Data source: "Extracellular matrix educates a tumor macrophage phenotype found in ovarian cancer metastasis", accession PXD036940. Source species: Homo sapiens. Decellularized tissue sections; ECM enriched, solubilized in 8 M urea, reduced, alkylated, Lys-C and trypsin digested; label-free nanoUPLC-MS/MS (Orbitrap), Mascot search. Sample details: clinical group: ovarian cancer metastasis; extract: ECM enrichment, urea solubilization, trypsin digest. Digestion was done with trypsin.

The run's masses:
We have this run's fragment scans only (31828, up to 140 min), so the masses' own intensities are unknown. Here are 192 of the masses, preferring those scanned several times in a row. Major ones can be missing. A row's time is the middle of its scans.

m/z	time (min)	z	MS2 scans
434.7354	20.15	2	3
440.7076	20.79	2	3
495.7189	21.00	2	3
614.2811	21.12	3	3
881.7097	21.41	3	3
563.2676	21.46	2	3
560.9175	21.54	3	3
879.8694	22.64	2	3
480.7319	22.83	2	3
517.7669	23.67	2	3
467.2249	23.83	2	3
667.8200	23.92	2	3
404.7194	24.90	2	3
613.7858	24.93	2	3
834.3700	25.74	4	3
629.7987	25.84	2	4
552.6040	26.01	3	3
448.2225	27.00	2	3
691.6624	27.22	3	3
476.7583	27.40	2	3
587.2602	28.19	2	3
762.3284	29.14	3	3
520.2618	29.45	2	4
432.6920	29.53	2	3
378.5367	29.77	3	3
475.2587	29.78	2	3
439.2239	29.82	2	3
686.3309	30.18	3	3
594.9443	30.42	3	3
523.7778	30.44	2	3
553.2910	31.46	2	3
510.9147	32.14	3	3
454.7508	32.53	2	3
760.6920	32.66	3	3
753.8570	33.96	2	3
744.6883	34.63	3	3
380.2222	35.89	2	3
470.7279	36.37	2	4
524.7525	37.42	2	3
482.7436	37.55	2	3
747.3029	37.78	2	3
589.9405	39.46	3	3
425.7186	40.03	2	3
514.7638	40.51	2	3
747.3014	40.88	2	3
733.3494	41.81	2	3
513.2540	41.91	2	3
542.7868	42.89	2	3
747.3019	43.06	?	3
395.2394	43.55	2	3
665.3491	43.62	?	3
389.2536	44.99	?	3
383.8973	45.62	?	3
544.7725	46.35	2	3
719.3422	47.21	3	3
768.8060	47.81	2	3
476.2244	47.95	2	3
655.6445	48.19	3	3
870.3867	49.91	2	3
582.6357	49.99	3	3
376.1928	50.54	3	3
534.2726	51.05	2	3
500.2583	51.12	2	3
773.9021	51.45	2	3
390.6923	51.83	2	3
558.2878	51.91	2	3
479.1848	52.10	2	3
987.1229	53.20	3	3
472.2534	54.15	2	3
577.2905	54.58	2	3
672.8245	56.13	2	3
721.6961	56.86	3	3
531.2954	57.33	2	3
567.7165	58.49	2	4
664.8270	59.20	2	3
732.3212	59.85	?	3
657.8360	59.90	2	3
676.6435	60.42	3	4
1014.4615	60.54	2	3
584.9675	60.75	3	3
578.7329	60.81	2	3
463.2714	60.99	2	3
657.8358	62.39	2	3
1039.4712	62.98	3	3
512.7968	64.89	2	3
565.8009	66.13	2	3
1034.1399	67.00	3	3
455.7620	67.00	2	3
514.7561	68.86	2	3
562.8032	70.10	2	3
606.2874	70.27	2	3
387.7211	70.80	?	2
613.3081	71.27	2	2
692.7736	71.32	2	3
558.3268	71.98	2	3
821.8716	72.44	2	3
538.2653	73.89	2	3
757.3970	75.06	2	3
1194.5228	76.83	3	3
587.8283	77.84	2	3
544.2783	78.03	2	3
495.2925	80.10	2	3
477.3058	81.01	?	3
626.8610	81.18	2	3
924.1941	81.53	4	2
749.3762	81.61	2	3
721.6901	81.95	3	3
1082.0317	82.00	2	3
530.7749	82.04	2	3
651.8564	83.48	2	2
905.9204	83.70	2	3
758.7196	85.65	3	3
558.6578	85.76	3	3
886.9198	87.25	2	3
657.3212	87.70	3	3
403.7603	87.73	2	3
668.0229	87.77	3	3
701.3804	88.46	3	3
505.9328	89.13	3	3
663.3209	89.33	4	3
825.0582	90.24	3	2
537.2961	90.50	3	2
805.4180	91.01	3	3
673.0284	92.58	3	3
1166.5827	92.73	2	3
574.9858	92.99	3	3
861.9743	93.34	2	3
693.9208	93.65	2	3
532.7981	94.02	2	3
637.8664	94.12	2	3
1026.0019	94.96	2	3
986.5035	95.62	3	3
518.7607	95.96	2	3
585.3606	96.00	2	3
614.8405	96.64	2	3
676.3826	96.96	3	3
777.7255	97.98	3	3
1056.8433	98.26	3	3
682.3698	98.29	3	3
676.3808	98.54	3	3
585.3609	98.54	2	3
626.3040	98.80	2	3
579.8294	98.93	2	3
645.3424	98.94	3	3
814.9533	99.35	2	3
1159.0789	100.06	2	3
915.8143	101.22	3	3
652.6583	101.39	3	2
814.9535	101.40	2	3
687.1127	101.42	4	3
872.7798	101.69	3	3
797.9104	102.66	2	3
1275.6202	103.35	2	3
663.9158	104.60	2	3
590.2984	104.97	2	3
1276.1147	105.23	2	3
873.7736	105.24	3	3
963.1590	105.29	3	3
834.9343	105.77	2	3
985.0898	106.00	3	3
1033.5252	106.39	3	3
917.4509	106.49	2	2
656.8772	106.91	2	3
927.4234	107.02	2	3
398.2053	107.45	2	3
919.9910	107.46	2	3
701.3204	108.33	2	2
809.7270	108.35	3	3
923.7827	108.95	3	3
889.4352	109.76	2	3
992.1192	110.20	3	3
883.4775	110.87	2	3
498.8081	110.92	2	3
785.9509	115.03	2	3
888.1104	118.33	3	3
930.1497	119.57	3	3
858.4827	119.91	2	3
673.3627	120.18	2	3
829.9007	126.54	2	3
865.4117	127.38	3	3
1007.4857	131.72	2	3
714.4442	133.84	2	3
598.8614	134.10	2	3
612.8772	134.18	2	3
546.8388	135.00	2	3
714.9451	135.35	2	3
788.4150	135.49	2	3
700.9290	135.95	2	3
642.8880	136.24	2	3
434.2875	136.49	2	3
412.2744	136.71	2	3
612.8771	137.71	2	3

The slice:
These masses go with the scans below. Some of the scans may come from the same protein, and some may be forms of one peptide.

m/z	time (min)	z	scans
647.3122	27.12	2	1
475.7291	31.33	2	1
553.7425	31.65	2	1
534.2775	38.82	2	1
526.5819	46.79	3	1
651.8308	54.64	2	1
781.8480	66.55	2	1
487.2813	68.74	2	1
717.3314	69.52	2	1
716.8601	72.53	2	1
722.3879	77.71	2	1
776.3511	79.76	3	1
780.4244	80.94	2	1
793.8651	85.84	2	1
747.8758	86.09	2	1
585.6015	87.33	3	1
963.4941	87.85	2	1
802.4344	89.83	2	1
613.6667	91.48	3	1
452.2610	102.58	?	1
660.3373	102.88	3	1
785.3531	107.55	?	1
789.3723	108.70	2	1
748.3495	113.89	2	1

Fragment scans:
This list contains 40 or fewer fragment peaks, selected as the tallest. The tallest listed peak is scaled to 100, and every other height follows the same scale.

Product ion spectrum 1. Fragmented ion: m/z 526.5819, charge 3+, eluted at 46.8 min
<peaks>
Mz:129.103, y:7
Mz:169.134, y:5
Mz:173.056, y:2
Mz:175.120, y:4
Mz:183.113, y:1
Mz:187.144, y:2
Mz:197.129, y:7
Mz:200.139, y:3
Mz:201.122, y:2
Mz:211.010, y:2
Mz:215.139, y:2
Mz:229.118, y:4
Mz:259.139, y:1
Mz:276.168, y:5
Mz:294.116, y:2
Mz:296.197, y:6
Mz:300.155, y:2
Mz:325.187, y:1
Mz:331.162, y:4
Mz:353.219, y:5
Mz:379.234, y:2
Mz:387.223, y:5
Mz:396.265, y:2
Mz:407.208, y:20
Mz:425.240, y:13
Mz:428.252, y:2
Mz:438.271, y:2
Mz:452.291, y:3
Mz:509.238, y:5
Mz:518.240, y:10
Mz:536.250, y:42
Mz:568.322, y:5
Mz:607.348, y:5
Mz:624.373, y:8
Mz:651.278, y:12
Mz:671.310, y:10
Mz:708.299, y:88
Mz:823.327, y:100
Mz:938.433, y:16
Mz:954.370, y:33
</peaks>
Interpretation: AKPVVEMDGDEMTR
Estimated probability: 98%
Alternative assignments: none in contention
From: Isocitrate dehydrogenase [NADP], mitochondrial (IDH2, P48735)
Fragment annotation:
169.134  int. PV-CO
173.056  int. DG
175.120  y1
183.113  b2-NH3
197.129  int. PV
200.139  b2
201.122  int. VE-CO
229.118  int. VE
259.139  y2-NH3
276.168  y2
296.197  int. PVV
379.234  b4-NH3
396.265  b4
407.208  y3
425.240  int. PVVE
518.240  y4-H2O
536.250  y4
607.348  b6-NH3
624.373  b6
651.278  y5
671.310  int. PVVEMD
708.299  y6
823.327  y7
954.370  y8

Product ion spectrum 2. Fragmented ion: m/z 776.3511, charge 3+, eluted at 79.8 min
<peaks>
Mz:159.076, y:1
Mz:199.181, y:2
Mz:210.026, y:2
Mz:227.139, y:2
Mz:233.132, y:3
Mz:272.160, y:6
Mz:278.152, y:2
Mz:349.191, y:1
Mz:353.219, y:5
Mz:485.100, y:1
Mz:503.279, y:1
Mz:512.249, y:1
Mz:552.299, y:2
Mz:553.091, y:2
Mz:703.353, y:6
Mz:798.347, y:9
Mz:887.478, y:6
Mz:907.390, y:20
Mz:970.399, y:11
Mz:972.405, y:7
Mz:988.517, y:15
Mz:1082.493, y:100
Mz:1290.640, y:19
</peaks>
Interpretation: SALLEFAC(+57.02)THNLGN(+0.98)C(+57.02)STTAMK
Estimated probability: 80%
Alternative assignments: other (20%)
From: Leucyl-cystinyl aminopeptidase (LNPEP, Q9UIQ6), if the peptide is right
Fragment annotation:
159.076  b2
272.160  b3
278.152  y2
349.191  y3
798.347  y7
907.390  y16^2
970.399  y9

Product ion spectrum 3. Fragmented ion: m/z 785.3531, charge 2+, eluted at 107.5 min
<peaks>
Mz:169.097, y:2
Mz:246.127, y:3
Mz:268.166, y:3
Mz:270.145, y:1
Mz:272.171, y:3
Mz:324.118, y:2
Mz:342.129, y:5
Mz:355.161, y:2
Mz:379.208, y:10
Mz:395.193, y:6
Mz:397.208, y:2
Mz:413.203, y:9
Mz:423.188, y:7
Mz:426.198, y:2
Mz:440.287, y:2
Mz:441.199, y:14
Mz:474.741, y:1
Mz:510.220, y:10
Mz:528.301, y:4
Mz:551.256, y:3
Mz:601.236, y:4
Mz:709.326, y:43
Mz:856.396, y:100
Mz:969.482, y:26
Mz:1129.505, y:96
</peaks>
Interpretation: (-17.03)-QETVC(+57.02)IFGTGDFGR
Estimated probability: 99%
Alternative assignments: none in contention
From: Metalloreductase STEAP4 (STEAP4, Q687X5)
Fragment annotation:
324.118  b3-H2O
342.129  b3
355.161  y7^2
379.208  y3
413.203  a4
423.188  b4-H2O
441.199  b4
551.256  y5
601.236  b5
709.326  y7
856.396  y8
969.482  y9
1129.505  y10

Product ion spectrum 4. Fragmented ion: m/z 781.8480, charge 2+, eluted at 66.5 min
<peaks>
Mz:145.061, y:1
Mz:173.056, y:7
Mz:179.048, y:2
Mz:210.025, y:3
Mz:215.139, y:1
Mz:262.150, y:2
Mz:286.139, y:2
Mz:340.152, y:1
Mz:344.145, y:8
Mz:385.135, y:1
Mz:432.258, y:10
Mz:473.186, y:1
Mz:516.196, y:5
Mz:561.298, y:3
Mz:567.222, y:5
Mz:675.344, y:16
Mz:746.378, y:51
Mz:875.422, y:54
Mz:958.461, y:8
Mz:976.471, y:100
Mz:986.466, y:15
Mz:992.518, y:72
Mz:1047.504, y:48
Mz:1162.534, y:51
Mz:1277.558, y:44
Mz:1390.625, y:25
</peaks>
Interpretation: (+43.01)-ELDDATEANEGLSR
Estimated probability: 90%
Alternative assignments: none in contention
From: Myosin-10 (MYH10, P35580)
Fragment annotation:
145.061  a1
173.056  b1
262.150  y2
286.139  b2
344.145  int. LDD
432.258  y4
516.196  b4
561.298  y5
675.344  y6
746.378  y7
875.422  y8
958.461  y9-H2O
976.471  y9
1047.504  y10
1162.534  y11
1277.558  y12

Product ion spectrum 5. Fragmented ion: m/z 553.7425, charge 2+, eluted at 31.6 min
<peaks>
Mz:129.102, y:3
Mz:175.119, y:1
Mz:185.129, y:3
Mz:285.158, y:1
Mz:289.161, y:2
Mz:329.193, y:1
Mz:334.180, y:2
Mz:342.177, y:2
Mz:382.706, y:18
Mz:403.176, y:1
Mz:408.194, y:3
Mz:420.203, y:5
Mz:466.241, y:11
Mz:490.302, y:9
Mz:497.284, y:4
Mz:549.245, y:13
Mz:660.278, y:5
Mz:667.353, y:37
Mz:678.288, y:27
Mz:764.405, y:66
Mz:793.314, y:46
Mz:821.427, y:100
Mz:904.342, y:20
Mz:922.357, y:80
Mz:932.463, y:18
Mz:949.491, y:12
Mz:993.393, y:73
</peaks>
Interpretation: LAEDEEMNR
Estimated probability: 99%
Alternative assignments: none in contention
From: Guanine nucleotide-binding protein G(i) subunit alpha-2 (GNAI2, P04899) (or a close relative)
Fragment annotation:
175.119  y1
185.129  b2
289.161  y2
403.176  y3-NH3
420.203  y3
549.245  y4
660.278  y5-H2O
678.288  y5
793.314  y6
904.342  y7-H2O
922.357  y7
993.393  y8

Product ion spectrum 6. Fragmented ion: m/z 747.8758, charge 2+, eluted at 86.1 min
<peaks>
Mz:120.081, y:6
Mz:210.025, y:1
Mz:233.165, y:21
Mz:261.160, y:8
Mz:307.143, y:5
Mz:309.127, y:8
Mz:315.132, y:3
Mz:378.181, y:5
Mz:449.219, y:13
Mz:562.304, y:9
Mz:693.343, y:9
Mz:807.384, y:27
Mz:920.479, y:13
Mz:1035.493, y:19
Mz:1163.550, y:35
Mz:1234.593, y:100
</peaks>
Interpretation: FIAGADINMLAAC(+57.02)K
Estimated probability: 99%
Alternative assignments: none in contention
From: Trifunctional enzyme subunit alpha, mitochondrial (HADHA, P40939)
Fragment annotation:
120.081  imm. F
233.165  a2
261.160  b2
307.143  y2
315.132  int. AGAD
378.181  y3
449.219  y4
562.304  y5
693.343  y6
807.384  y7
920.479  y8
1035.493  y9
1163.550  y11
1234.593  y12

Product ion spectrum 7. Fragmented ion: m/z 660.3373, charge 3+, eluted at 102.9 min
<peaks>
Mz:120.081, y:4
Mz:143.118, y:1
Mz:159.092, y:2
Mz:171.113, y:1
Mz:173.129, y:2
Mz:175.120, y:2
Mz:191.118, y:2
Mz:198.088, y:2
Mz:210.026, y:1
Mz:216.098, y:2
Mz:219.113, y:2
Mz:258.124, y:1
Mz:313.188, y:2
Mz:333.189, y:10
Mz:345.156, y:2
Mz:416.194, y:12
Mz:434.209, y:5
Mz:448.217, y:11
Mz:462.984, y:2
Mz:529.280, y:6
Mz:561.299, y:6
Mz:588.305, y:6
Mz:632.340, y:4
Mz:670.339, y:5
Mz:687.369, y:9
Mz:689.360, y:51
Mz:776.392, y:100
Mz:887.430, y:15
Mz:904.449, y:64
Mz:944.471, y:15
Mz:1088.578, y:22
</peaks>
Interpretation: AFNTISAWALQSGALDASR
Estimated probability: 99%
Alternative assignments: none in contention
From: Metalloreductase STEAP4 (STEAP4, Q687X5)
Fragment annotation:
120.081  imm. F
159.092  imm. W
175.120  y1
191.118  a2
216.098  y4-NH3^2
219.113  b2
258.124  int. AW
313.188  int. ALQ
333.189  y3
345.156  int. SAW
416.194  b4-H2O
434.209  b4
448.217  y4
529.280  b5-H2O
561.299  y5
632.340  y6
689.360  y7
776.392  y8
887.430  y9-NH3
904.449  y9
944.471  b9-H2O
1088.578  y11

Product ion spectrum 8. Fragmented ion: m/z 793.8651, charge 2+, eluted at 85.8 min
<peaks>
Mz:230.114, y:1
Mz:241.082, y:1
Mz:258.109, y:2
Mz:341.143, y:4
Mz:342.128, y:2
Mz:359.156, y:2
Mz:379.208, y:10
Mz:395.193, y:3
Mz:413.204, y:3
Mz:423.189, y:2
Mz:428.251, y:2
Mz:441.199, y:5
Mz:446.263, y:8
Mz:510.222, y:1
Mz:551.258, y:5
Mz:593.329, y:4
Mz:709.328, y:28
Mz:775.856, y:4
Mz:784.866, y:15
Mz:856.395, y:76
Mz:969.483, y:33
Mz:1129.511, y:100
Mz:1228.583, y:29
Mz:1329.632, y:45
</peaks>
Compared with scan 3, this peptide measures about 17.02 Da heavier. Recurring here: that scan's y3, y5, y7, y8, y9 and y10. Moved by the same mass: scan 3's b3 to 359.156.
Interpretation: QETVC(+57.02)IFGTGDFGR
Estimated probability: 99%
Alternative assignments: none in contention
From: Metalloreductase STEAP4 (STEAP4, Q687X5)
Fragment annotation:
230.114  a2
241.082  b2-NH3
258.109  b2
341.143  b3-H2O
342.128  b3-NH3
359.156  b3
379.208  y3
441.199  b4-NH3
551.258  y5
709.328  y7
784.866  p-H2O^2
856.395  y8
969.483  y9
1129.511  y10
1228.583  y11
1329.632  y12

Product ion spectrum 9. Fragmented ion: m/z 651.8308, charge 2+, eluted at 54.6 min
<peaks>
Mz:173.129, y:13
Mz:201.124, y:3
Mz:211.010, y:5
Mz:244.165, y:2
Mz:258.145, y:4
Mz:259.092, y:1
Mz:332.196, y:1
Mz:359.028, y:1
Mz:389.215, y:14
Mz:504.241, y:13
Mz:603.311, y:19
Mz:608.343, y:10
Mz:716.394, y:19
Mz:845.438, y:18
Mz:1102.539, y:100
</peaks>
Interpretation: SIGAEEIVDGNAK
Estimated probability: 99%
Alternative assignments: none in contention
From: Alpha-actinin-4 (ACTN4, O43707)
Fragment annotation:
173.129  a2
201.124  b2
258.145  b3
259.092  int. EE
332.196  y3
389.215  y4
504.241  y5
603.311  y6
716.394  y7
845.438  y8
1102.539  y11

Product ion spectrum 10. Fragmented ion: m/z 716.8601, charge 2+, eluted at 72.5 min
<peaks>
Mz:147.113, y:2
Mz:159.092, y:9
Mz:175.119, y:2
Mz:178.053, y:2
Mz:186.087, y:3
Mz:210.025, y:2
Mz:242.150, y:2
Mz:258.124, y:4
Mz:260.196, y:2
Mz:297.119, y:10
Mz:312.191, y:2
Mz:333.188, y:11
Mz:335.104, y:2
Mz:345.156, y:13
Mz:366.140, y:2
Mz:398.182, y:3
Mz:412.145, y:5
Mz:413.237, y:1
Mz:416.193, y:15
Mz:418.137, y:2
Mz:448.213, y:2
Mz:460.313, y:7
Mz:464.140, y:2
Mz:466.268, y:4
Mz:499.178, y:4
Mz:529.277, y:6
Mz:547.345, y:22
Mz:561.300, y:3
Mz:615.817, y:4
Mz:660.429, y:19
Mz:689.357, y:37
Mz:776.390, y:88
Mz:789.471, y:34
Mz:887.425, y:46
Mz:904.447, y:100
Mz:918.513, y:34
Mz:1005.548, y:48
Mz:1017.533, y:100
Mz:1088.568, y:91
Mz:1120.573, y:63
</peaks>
Compared with scan 7, the neutral mass is about 546.28 Da lighter. Recurring here: scan 7's y1, y3, y4, y5, y7, y8, y9 and y11.
Interpretation: SAWALQSGALDASR
Estimated probability: 99%
Alternative assignments: none in contention
From: Metalloreductase STEAP4 (STEAP4, Q687X5)
Fragment annotation:
159.092  imm. W
175.119  y1
242.150  int. LQ
258.124  int. AW
333.188  y3
345.156  b3
398.182  b4-H2O
416.193  b4
448.213  y4
529.277  b5
561.300  y5
689.357  y7
776.390  y8
887.425  y9-NH3
904.447  y9
1017.533  y10
1088.568  y11

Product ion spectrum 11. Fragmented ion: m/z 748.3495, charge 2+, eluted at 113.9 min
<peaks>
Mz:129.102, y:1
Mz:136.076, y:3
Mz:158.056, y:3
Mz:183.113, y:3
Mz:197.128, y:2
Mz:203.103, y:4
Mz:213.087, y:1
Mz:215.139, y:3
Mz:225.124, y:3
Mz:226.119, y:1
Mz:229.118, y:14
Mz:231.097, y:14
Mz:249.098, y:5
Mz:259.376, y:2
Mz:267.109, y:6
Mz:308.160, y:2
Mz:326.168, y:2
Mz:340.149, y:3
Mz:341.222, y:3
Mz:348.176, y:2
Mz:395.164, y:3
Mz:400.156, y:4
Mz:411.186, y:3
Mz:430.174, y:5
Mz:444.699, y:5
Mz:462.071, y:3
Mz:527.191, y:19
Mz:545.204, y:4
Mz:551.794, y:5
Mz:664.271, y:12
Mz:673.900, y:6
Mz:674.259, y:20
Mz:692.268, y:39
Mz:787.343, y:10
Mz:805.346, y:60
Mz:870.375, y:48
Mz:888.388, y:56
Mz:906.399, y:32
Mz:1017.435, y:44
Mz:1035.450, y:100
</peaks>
Interpretation: EHYDFLTELTEV
Estimated probability: 99%
Alternative assignments: none in contention
From: Metalloreductase STEAP4 (STEAP4, Q687X5)
Fragment annotation:
136.076  imm. Y
197.128  int. LT-H2O
203.103  int. TE-CO
213.087  int. TE-H2O
215.139  int. LT
229.118  y2-H2O
231.097  int. TE
249.098  b2-H2O
267.109  b2
348.176  y3
430.174  b3
444.699  b7-H2O^2
527.191  b4-H2O
545.204  b4
664.271  a5
674.259  b5-H2O
692.268  b5
787.343  b6-H2O
805.346  b6
888.388  b7-H2O
906.399  b7
1017.435  b8-H2O
1035.450  b8

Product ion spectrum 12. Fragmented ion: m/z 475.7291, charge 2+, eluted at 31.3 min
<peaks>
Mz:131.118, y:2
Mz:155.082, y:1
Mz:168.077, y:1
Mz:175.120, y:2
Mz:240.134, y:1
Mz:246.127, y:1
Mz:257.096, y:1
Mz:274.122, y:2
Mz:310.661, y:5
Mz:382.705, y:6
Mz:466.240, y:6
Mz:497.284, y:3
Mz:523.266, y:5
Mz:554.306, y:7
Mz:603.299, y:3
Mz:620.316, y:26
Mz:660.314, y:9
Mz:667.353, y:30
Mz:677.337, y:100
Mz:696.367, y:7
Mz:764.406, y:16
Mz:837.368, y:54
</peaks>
Interpretation: IC(+57.02)GPGYQR
Estimated probability: 99%
Alternative assignments: none in contention
From: Fibrillin-1 (FBN1, P35555)
Fragment annotation:
155.082  int. GP
175.120  y1
246.127  a2
274.122  b2
310.661  y5^2
466.240  y3
523.266  y4
620.316  y5
660.314  y6-NH3
677.337  y6
837.368  y7

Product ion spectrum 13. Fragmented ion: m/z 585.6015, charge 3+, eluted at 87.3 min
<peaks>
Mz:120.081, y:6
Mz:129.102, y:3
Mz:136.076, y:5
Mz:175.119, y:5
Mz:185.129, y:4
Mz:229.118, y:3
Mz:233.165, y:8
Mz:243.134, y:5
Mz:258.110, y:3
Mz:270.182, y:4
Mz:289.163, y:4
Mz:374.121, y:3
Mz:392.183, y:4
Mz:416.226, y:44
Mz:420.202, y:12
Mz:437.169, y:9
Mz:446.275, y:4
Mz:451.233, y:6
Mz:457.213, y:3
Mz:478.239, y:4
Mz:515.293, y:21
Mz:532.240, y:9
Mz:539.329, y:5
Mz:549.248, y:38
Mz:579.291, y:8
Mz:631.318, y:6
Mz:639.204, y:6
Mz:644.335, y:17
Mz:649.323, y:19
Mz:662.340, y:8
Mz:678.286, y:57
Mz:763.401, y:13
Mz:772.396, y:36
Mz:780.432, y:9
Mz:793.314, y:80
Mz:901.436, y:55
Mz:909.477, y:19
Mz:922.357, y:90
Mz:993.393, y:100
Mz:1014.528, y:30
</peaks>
Against scan 5, the neutral mass is about 648.31 Da heavier. The peaks in common include scan 5's y1, y2, y3, y4, y5, y6, y7 and y8.
Interpretation: SAYDLVLAEDEEMNR
Estimated probability: 99%
Alternative assignments: none in contention
From: Guanine nucleotide-binding protein G(i) subunit alpha-2 (GNAI2, P04899)
Fragment annotation:
136.076  imm. Y
175.119  y1
185.129  int. LA
229.118  int. DL
289.163  y2
374.121  int. EDE
392.183  int. YDL
420.202  y3
437.169  b4
532.240  b5-H2O
549.248  y4
649.323  b6
678.286  y5
793.314  y6
922.357  y7
993.393  y8

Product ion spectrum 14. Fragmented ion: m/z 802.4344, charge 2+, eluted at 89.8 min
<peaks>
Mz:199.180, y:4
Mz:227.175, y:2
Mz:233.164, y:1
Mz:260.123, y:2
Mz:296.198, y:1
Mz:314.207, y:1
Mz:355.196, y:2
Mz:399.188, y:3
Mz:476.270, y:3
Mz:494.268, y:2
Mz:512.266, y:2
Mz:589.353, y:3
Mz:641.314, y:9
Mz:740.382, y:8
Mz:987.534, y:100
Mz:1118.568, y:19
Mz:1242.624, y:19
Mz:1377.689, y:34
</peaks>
Interpretation: LLSATMPSDVLEVTK
Estimated probability: 90%
Alternative assignments: none in contention
From: Eukaryotic initiation factor 4A-I (EIF4A1, P60842)
Fragment annotation:
199.180  a2
227.175  b2
260.123  int. SAT
296.198  b3-H2O
314.207  b3
399.188  int. PSDV
476.270  y4
494.268  y9^2
512.266  int. PSDVL
589.353  y5
641.314  int. PSDVLE
987.534  y9
1118.568  y10
1377.689  y13

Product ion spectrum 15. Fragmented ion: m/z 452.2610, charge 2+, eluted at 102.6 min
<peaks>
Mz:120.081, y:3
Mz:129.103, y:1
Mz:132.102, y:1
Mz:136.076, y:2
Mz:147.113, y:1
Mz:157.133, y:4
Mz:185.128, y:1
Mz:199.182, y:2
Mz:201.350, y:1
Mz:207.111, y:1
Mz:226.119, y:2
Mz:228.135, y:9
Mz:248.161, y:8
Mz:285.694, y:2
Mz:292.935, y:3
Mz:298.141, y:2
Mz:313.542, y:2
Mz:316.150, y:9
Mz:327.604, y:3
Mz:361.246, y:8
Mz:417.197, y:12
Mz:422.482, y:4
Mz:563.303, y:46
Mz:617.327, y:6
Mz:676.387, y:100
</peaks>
Interpretation: QVIDSLTK
Estimated probability: 99%
Alternative assignments: none in contention
From: Olfactory receptor 5H8 (OR5H8, P0DN80)
Fragment annotation:
129.103  y1-H2O
147.113  y1
228.135  b2
248.161  y2
298.141  int. IDS-H2O
316.150  int. IDS
361.246  y3
417.197  int. DSLT
563.303  y5
676.387  y6

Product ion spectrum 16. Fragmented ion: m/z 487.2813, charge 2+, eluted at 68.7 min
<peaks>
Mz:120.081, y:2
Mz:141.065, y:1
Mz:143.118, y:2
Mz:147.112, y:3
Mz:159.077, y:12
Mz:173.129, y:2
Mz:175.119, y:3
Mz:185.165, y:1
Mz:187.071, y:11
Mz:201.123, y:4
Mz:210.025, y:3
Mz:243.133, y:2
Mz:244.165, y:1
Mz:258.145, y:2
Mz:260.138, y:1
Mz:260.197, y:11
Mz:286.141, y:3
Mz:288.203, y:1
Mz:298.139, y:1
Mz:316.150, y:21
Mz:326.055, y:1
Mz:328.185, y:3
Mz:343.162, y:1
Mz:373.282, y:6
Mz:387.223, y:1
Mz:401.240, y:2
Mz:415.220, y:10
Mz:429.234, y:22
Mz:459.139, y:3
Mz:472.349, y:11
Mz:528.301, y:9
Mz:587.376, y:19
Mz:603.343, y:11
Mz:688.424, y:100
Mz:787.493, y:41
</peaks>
Interpretation: DAVTDVIIK
Estimated probability: 99%
Alternative assignments: none in contention
From: Guanine nucleotide-binding protein G(i) subunit alpha-2 (GNAI2, P04899) (or a close relative)
Fragment annotation:
147.112  y1
159.077  a2
173.129  int. VT-CO
187.071  b2
201.123  int. VT
258.145  a3
260.197  y2
286.141  b3
298.139  int. VTD-H2O
316.150  int. VTD
328.185  int. DVI
373.282  y3
415.220  int. VTDV
429.234  int. TDVI
472.349  y4
587.376  y5
688.424  y6
787.493  y7

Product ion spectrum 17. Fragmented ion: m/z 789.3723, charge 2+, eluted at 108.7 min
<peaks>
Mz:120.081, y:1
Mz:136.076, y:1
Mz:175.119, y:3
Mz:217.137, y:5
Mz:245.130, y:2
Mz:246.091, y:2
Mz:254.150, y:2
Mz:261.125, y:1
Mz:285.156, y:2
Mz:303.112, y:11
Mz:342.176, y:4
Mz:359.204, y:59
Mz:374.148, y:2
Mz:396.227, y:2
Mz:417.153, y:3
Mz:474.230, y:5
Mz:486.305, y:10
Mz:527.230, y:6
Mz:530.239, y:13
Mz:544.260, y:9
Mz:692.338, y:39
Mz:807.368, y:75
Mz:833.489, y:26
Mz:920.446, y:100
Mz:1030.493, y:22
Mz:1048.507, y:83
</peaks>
Interpretation: (+43.01)-AMGNLQIDFADPSR
Estimated probability: 90%
Alternative assignments: none in contention
From: Guanine nucleotide-binding protein G(i) subunit alpha-2 (GNAI2, P04899)
Fragment annotation:
120.081  imm. F
175.119  y1
246.091  b2
285.156  int. GNL
303.112  b3
342.176  y3-NH3
359.204  y3
417.153  b4
474.230  y4
530.239  b5
692.338  y6
807.368  y7
920.446  y8
1030.493  y9-H2O
1048.507  y9

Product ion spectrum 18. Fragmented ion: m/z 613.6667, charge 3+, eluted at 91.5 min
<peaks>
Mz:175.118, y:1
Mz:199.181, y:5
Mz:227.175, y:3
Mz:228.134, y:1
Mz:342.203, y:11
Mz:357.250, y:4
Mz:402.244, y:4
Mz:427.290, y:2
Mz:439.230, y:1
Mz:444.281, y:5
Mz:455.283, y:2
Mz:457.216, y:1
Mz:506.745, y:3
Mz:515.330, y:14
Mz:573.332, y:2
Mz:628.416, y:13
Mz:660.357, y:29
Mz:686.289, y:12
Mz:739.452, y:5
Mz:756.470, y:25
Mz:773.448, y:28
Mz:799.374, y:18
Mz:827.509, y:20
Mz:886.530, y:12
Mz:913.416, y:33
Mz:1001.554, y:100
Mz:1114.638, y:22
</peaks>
Interpretation: AAHYENLNVAQLLLNR
Estimated probability: 99%
Alternative assignments: none in contention
From: Ankyrin-1 (ANK1, P16157)
Fragment annotation:
175.118  y1
199.181  int. LL-CO
227.175  int. LL
228.134  int. NL
402.244  y3
455.283  y8-NH3^2
457.216  b8^2
506.745  b9^2
515.330  y4
628.416  y5
686.289  b6
739.452  y6-NH3
756.470  y6
799.374  b7
827.509  y7
913.416  b8

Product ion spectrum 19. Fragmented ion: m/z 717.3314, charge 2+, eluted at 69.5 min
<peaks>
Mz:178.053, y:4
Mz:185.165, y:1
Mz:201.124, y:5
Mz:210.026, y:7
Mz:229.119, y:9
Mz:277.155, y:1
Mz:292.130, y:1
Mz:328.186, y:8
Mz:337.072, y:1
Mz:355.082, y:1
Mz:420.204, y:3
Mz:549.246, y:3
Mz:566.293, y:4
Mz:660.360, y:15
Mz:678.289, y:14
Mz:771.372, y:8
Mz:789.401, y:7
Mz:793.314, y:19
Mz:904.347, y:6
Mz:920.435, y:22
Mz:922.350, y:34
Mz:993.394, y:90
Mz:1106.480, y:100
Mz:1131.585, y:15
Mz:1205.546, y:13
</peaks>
Compared with scan 13, the neutral mass is about 321.13 Da lighter. The peaks in common include scan 13's y3, y4, y5, y6, y7 and y8. Shifted by that mass: scan 13's b6 to 328.186 (b3 here).
Interpretation: DLVLAEDEEMNR
Estimated probability: 99%
Alternative assignments: none in contention
From: Guanine nucleotide-binding protein G(i) subunit alpha-2 (GNAI2, P04899) (or a close relative)
Fragment annotation:
201.124  a2
229.119  b2
328.186  b3
420.204  y3
549.246  y4
678.289  y5
793.314  y6
904.347  y7-H2O
922.350  y7
993.394  y8
1106.480  y9
1205.546  y10

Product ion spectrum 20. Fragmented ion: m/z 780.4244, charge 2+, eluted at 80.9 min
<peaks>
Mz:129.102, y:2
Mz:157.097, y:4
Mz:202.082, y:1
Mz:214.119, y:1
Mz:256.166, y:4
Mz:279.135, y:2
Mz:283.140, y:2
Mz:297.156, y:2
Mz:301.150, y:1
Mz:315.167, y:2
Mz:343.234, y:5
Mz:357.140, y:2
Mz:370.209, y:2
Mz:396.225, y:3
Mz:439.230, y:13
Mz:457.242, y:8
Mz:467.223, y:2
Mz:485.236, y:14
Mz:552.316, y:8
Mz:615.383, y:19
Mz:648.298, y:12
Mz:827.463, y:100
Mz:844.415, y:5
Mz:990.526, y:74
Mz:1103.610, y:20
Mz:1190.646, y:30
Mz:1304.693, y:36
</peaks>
Interpretation: (+43.01)-LVNSLYPDGSKPVK
Estimated probability: 80%
Alternative assignments: other (20%)
From: Transgelin (TAGLN, Q01995), if the peptide is right
Fragment annotation:
129.102  a1
157.097  b1
202.082  int. NS
214.119  int. VN
256.166  b2
283.140  int. VNS-H2O
297.156  int. NSL-H2O
301.150  int. VNS
315.167  int. NSL
343.234  y3
357.140  int. PDGS
370.209  b3
439.230  b4-H2O
457.242  b4
485.236  int. PDGSK
615.383  y6
827.463  y8
990.526  y9
1103.610  y10
1190.646  y11
1304.693  y12

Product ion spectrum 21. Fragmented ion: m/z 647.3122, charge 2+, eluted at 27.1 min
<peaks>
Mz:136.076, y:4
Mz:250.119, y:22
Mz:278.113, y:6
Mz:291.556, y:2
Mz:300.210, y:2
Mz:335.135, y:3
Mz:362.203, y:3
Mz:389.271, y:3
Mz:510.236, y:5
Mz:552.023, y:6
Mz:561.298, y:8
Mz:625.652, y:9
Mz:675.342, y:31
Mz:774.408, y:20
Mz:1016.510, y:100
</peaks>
Interpretation: NYGANVNAQSQK
Estimated probability: 99%
Alternative assignments: none in contention
From: Ankyrin-1 (ANK1, P16157)
Fragment annotation:
136.076  imm. Y
250.119  a2
278.113  b2
335.135  b3
362.203  y3
561.298  y5
675.342  y6
774.408  y7
1016.510  y10

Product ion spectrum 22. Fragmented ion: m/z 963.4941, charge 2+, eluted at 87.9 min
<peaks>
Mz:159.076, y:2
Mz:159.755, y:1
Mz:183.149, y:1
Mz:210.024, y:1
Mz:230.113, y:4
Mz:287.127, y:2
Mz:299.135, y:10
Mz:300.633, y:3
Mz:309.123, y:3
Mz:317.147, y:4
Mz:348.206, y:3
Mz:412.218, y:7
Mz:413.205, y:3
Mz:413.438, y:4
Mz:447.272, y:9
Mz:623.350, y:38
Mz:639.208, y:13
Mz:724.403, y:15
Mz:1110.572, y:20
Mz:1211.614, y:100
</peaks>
Interpretation: TGASIDAVTESGLTPLHVAS
Estimated probability: 90%
Alternative assignments: none in contention
From: Ankyrin-1 (ANK1, P16157)
Fragment annotation:
159.076  b2
230.113  b3
299.135  b4-H2O
317.147  b4
412.218  b5-H2O
447.272  int. PLHV
623.350  y6
724.403  y7
1110.572  y11
1211.614  y12

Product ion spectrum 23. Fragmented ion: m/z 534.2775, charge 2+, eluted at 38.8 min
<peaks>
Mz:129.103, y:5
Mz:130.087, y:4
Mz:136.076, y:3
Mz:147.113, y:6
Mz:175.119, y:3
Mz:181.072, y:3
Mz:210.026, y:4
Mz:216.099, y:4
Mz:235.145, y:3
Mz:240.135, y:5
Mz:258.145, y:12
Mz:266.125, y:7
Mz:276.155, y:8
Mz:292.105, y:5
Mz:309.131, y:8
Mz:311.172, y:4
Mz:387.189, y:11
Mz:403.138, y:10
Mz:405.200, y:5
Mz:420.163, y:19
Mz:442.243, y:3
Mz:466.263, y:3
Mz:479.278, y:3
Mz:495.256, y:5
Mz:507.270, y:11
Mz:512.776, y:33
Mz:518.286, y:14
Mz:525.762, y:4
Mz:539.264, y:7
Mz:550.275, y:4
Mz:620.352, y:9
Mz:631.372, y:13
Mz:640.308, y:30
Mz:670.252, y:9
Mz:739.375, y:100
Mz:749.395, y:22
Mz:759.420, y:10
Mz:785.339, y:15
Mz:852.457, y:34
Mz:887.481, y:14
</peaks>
Interpretation: (+43.01)-HQQLLEEK
Estimated probability: 90%
Alternative assignments: none in contention
From: Myosin-10 (MYH10, P35580)
Fragment annotation:
129.103  y1-H2O
130.087  y1-NH3
147.113  y1
181.072  b1
258.145  y2-H2O
276.155  y2
292.105  b2-NH3
309.131  b2
387.189  y3-H2O
405.200  y3
420.163  b3-NH3
518.286  y4
525.762  p-NH3^2
550.275  b4
631.372  y5
759.420  y6
887.481  y7

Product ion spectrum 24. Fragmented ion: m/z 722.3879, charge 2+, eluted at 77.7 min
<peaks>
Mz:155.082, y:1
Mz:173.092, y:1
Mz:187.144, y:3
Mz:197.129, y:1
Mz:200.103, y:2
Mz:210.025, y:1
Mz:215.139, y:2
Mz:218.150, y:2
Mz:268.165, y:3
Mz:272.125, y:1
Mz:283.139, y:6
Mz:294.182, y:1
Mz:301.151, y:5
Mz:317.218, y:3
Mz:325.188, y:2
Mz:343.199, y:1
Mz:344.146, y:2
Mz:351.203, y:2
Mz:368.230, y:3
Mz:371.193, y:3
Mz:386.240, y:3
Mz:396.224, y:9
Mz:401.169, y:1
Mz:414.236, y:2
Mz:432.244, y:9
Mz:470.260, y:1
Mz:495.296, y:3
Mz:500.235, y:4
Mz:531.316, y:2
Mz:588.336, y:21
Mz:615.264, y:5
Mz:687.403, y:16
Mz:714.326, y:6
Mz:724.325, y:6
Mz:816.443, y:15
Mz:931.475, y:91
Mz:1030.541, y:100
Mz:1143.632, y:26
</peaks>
Interpretation: GAATLVDEVGVDVAK
Estimated probability: 99%
Alternative assignments: none in contention
From: Trifunctional enzyme subunit alpha, mitochondrial (HADHA, P40939)
Fragment annotation:
155.082  int. AT-H2O
173.092  int. AT
187.144  int. TL-CO
197.129  int. TL-H2O
200.103  b3
215.139  int. TL
218.150  y2
272.125  int. GVD
283.139  b4-H2O
301.151  b4
317.218  y3
344.146  int. VDE
371.193  int. VGVD
386.240  a5
396.224  b5-H2O
401.169  int. DEVG
414.236  b5
432.244  y4
495.296  b6-H2O
531.316  y5
588.336  y6
687.403  y7
816.443  y8
931.475  y9
1030.541  y10
1143.632  y11

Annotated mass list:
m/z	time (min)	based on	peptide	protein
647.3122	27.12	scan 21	NYGANVNAQSQK	ANK1
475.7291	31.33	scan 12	IC(+57.02)GPGYQR	FBN1
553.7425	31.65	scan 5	LAEDEEMNR	GNAI2 (or a close relative)
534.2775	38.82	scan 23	(+43.01)-HQQLLEEK	MYH10
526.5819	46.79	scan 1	AKPVVEMDGDEMTR	IDH2
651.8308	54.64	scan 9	SIGAEEIVDGNAK	ACTN4
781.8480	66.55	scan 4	(+43.01)-ELDDATEANEGLSR	MYH10
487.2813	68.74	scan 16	DAVTDVIIK	GNAI2 (or a close relative)
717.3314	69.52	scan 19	DLVLAEDEEMNR	GNAI2 (or a close relative)
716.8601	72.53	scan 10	SAWALQSGALDASR	STEAP4
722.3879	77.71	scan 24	GAATLVDEVGVDVAK	HADHA
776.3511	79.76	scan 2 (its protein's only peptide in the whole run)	SALLEFAC(+57.02)THNLGN(+0.98)C(+57.02)STTAMK (uncertain)	LNPEP, if the peptide is right (rests on one peptide)
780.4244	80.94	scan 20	(+43.01)-LVNSLYPDGSKPVK (uncertain)	TAGLN, if the peptide is right
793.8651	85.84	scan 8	QETVC(+57.02)IFGTGDFGR	STEAP4
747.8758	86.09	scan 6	FIAGADINMLAAC(+57.02)K	HADHA
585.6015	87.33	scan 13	SAYDLVLAEDEEMNR	GNAI2
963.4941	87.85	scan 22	TGASIDAVTESGLTPLHVAS	ANK1
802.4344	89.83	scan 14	LLSATMPSDVLEVTK	EIF4A1
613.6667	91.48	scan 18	AAHYENLNVAQLLLNR	ANK1
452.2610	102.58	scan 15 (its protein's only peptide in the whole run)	QVIDSLTK	OR5H8 (rests on one peptide)
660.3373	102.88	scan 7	AFNTISAWALQSGALDASR	STEAP4
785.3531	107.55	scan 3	(-17.03)-QETVC(+57.02)IFGTGDFGR	STEAP4
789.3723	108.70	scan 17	(+43.01)-AMGNLQIDFADPSR	GNAI2
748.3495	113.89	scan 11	EHYDFLTELTEV	STEAP4

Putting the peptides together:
- Scans 3, 7, 8, 10 and 11: 4 peptides of Metalloreductase STEAP4 (STEAP4, Q687X5). These scans cover residues 19-32, 84-95 and 133-151 of its 459 residues.
- Scans 4 and 23: 2 peptides of Myosin-10 (MYH10, P35580). These scans cover residues 882-889 and 1906-1919 of its 1976 residues.
- Scans 5, 13, 16, 17 and 19: 5 peptides of Guanine nucleotide-binding protein G(i) subunit alpha-2 (GNAI2, P04899). These scans cover residues 87-100, 229-243 and 338-346 of its 355 residues. 3 of the peptides could also come from a close relative.
- Scans 6 and 24: 2 peptides of Trifunctional enzyme subunit alpha, mitochondrial (HADHA, P40939). These scans cover residues 98-111 and 583-597 of its 763 residues.
- Scans 18, 21 and 22: 3 peptides of Ankyrin-1 (ANK1, P16157). These scans cover residues 99-110, 213-228 and 393-412 of its 1881 residues.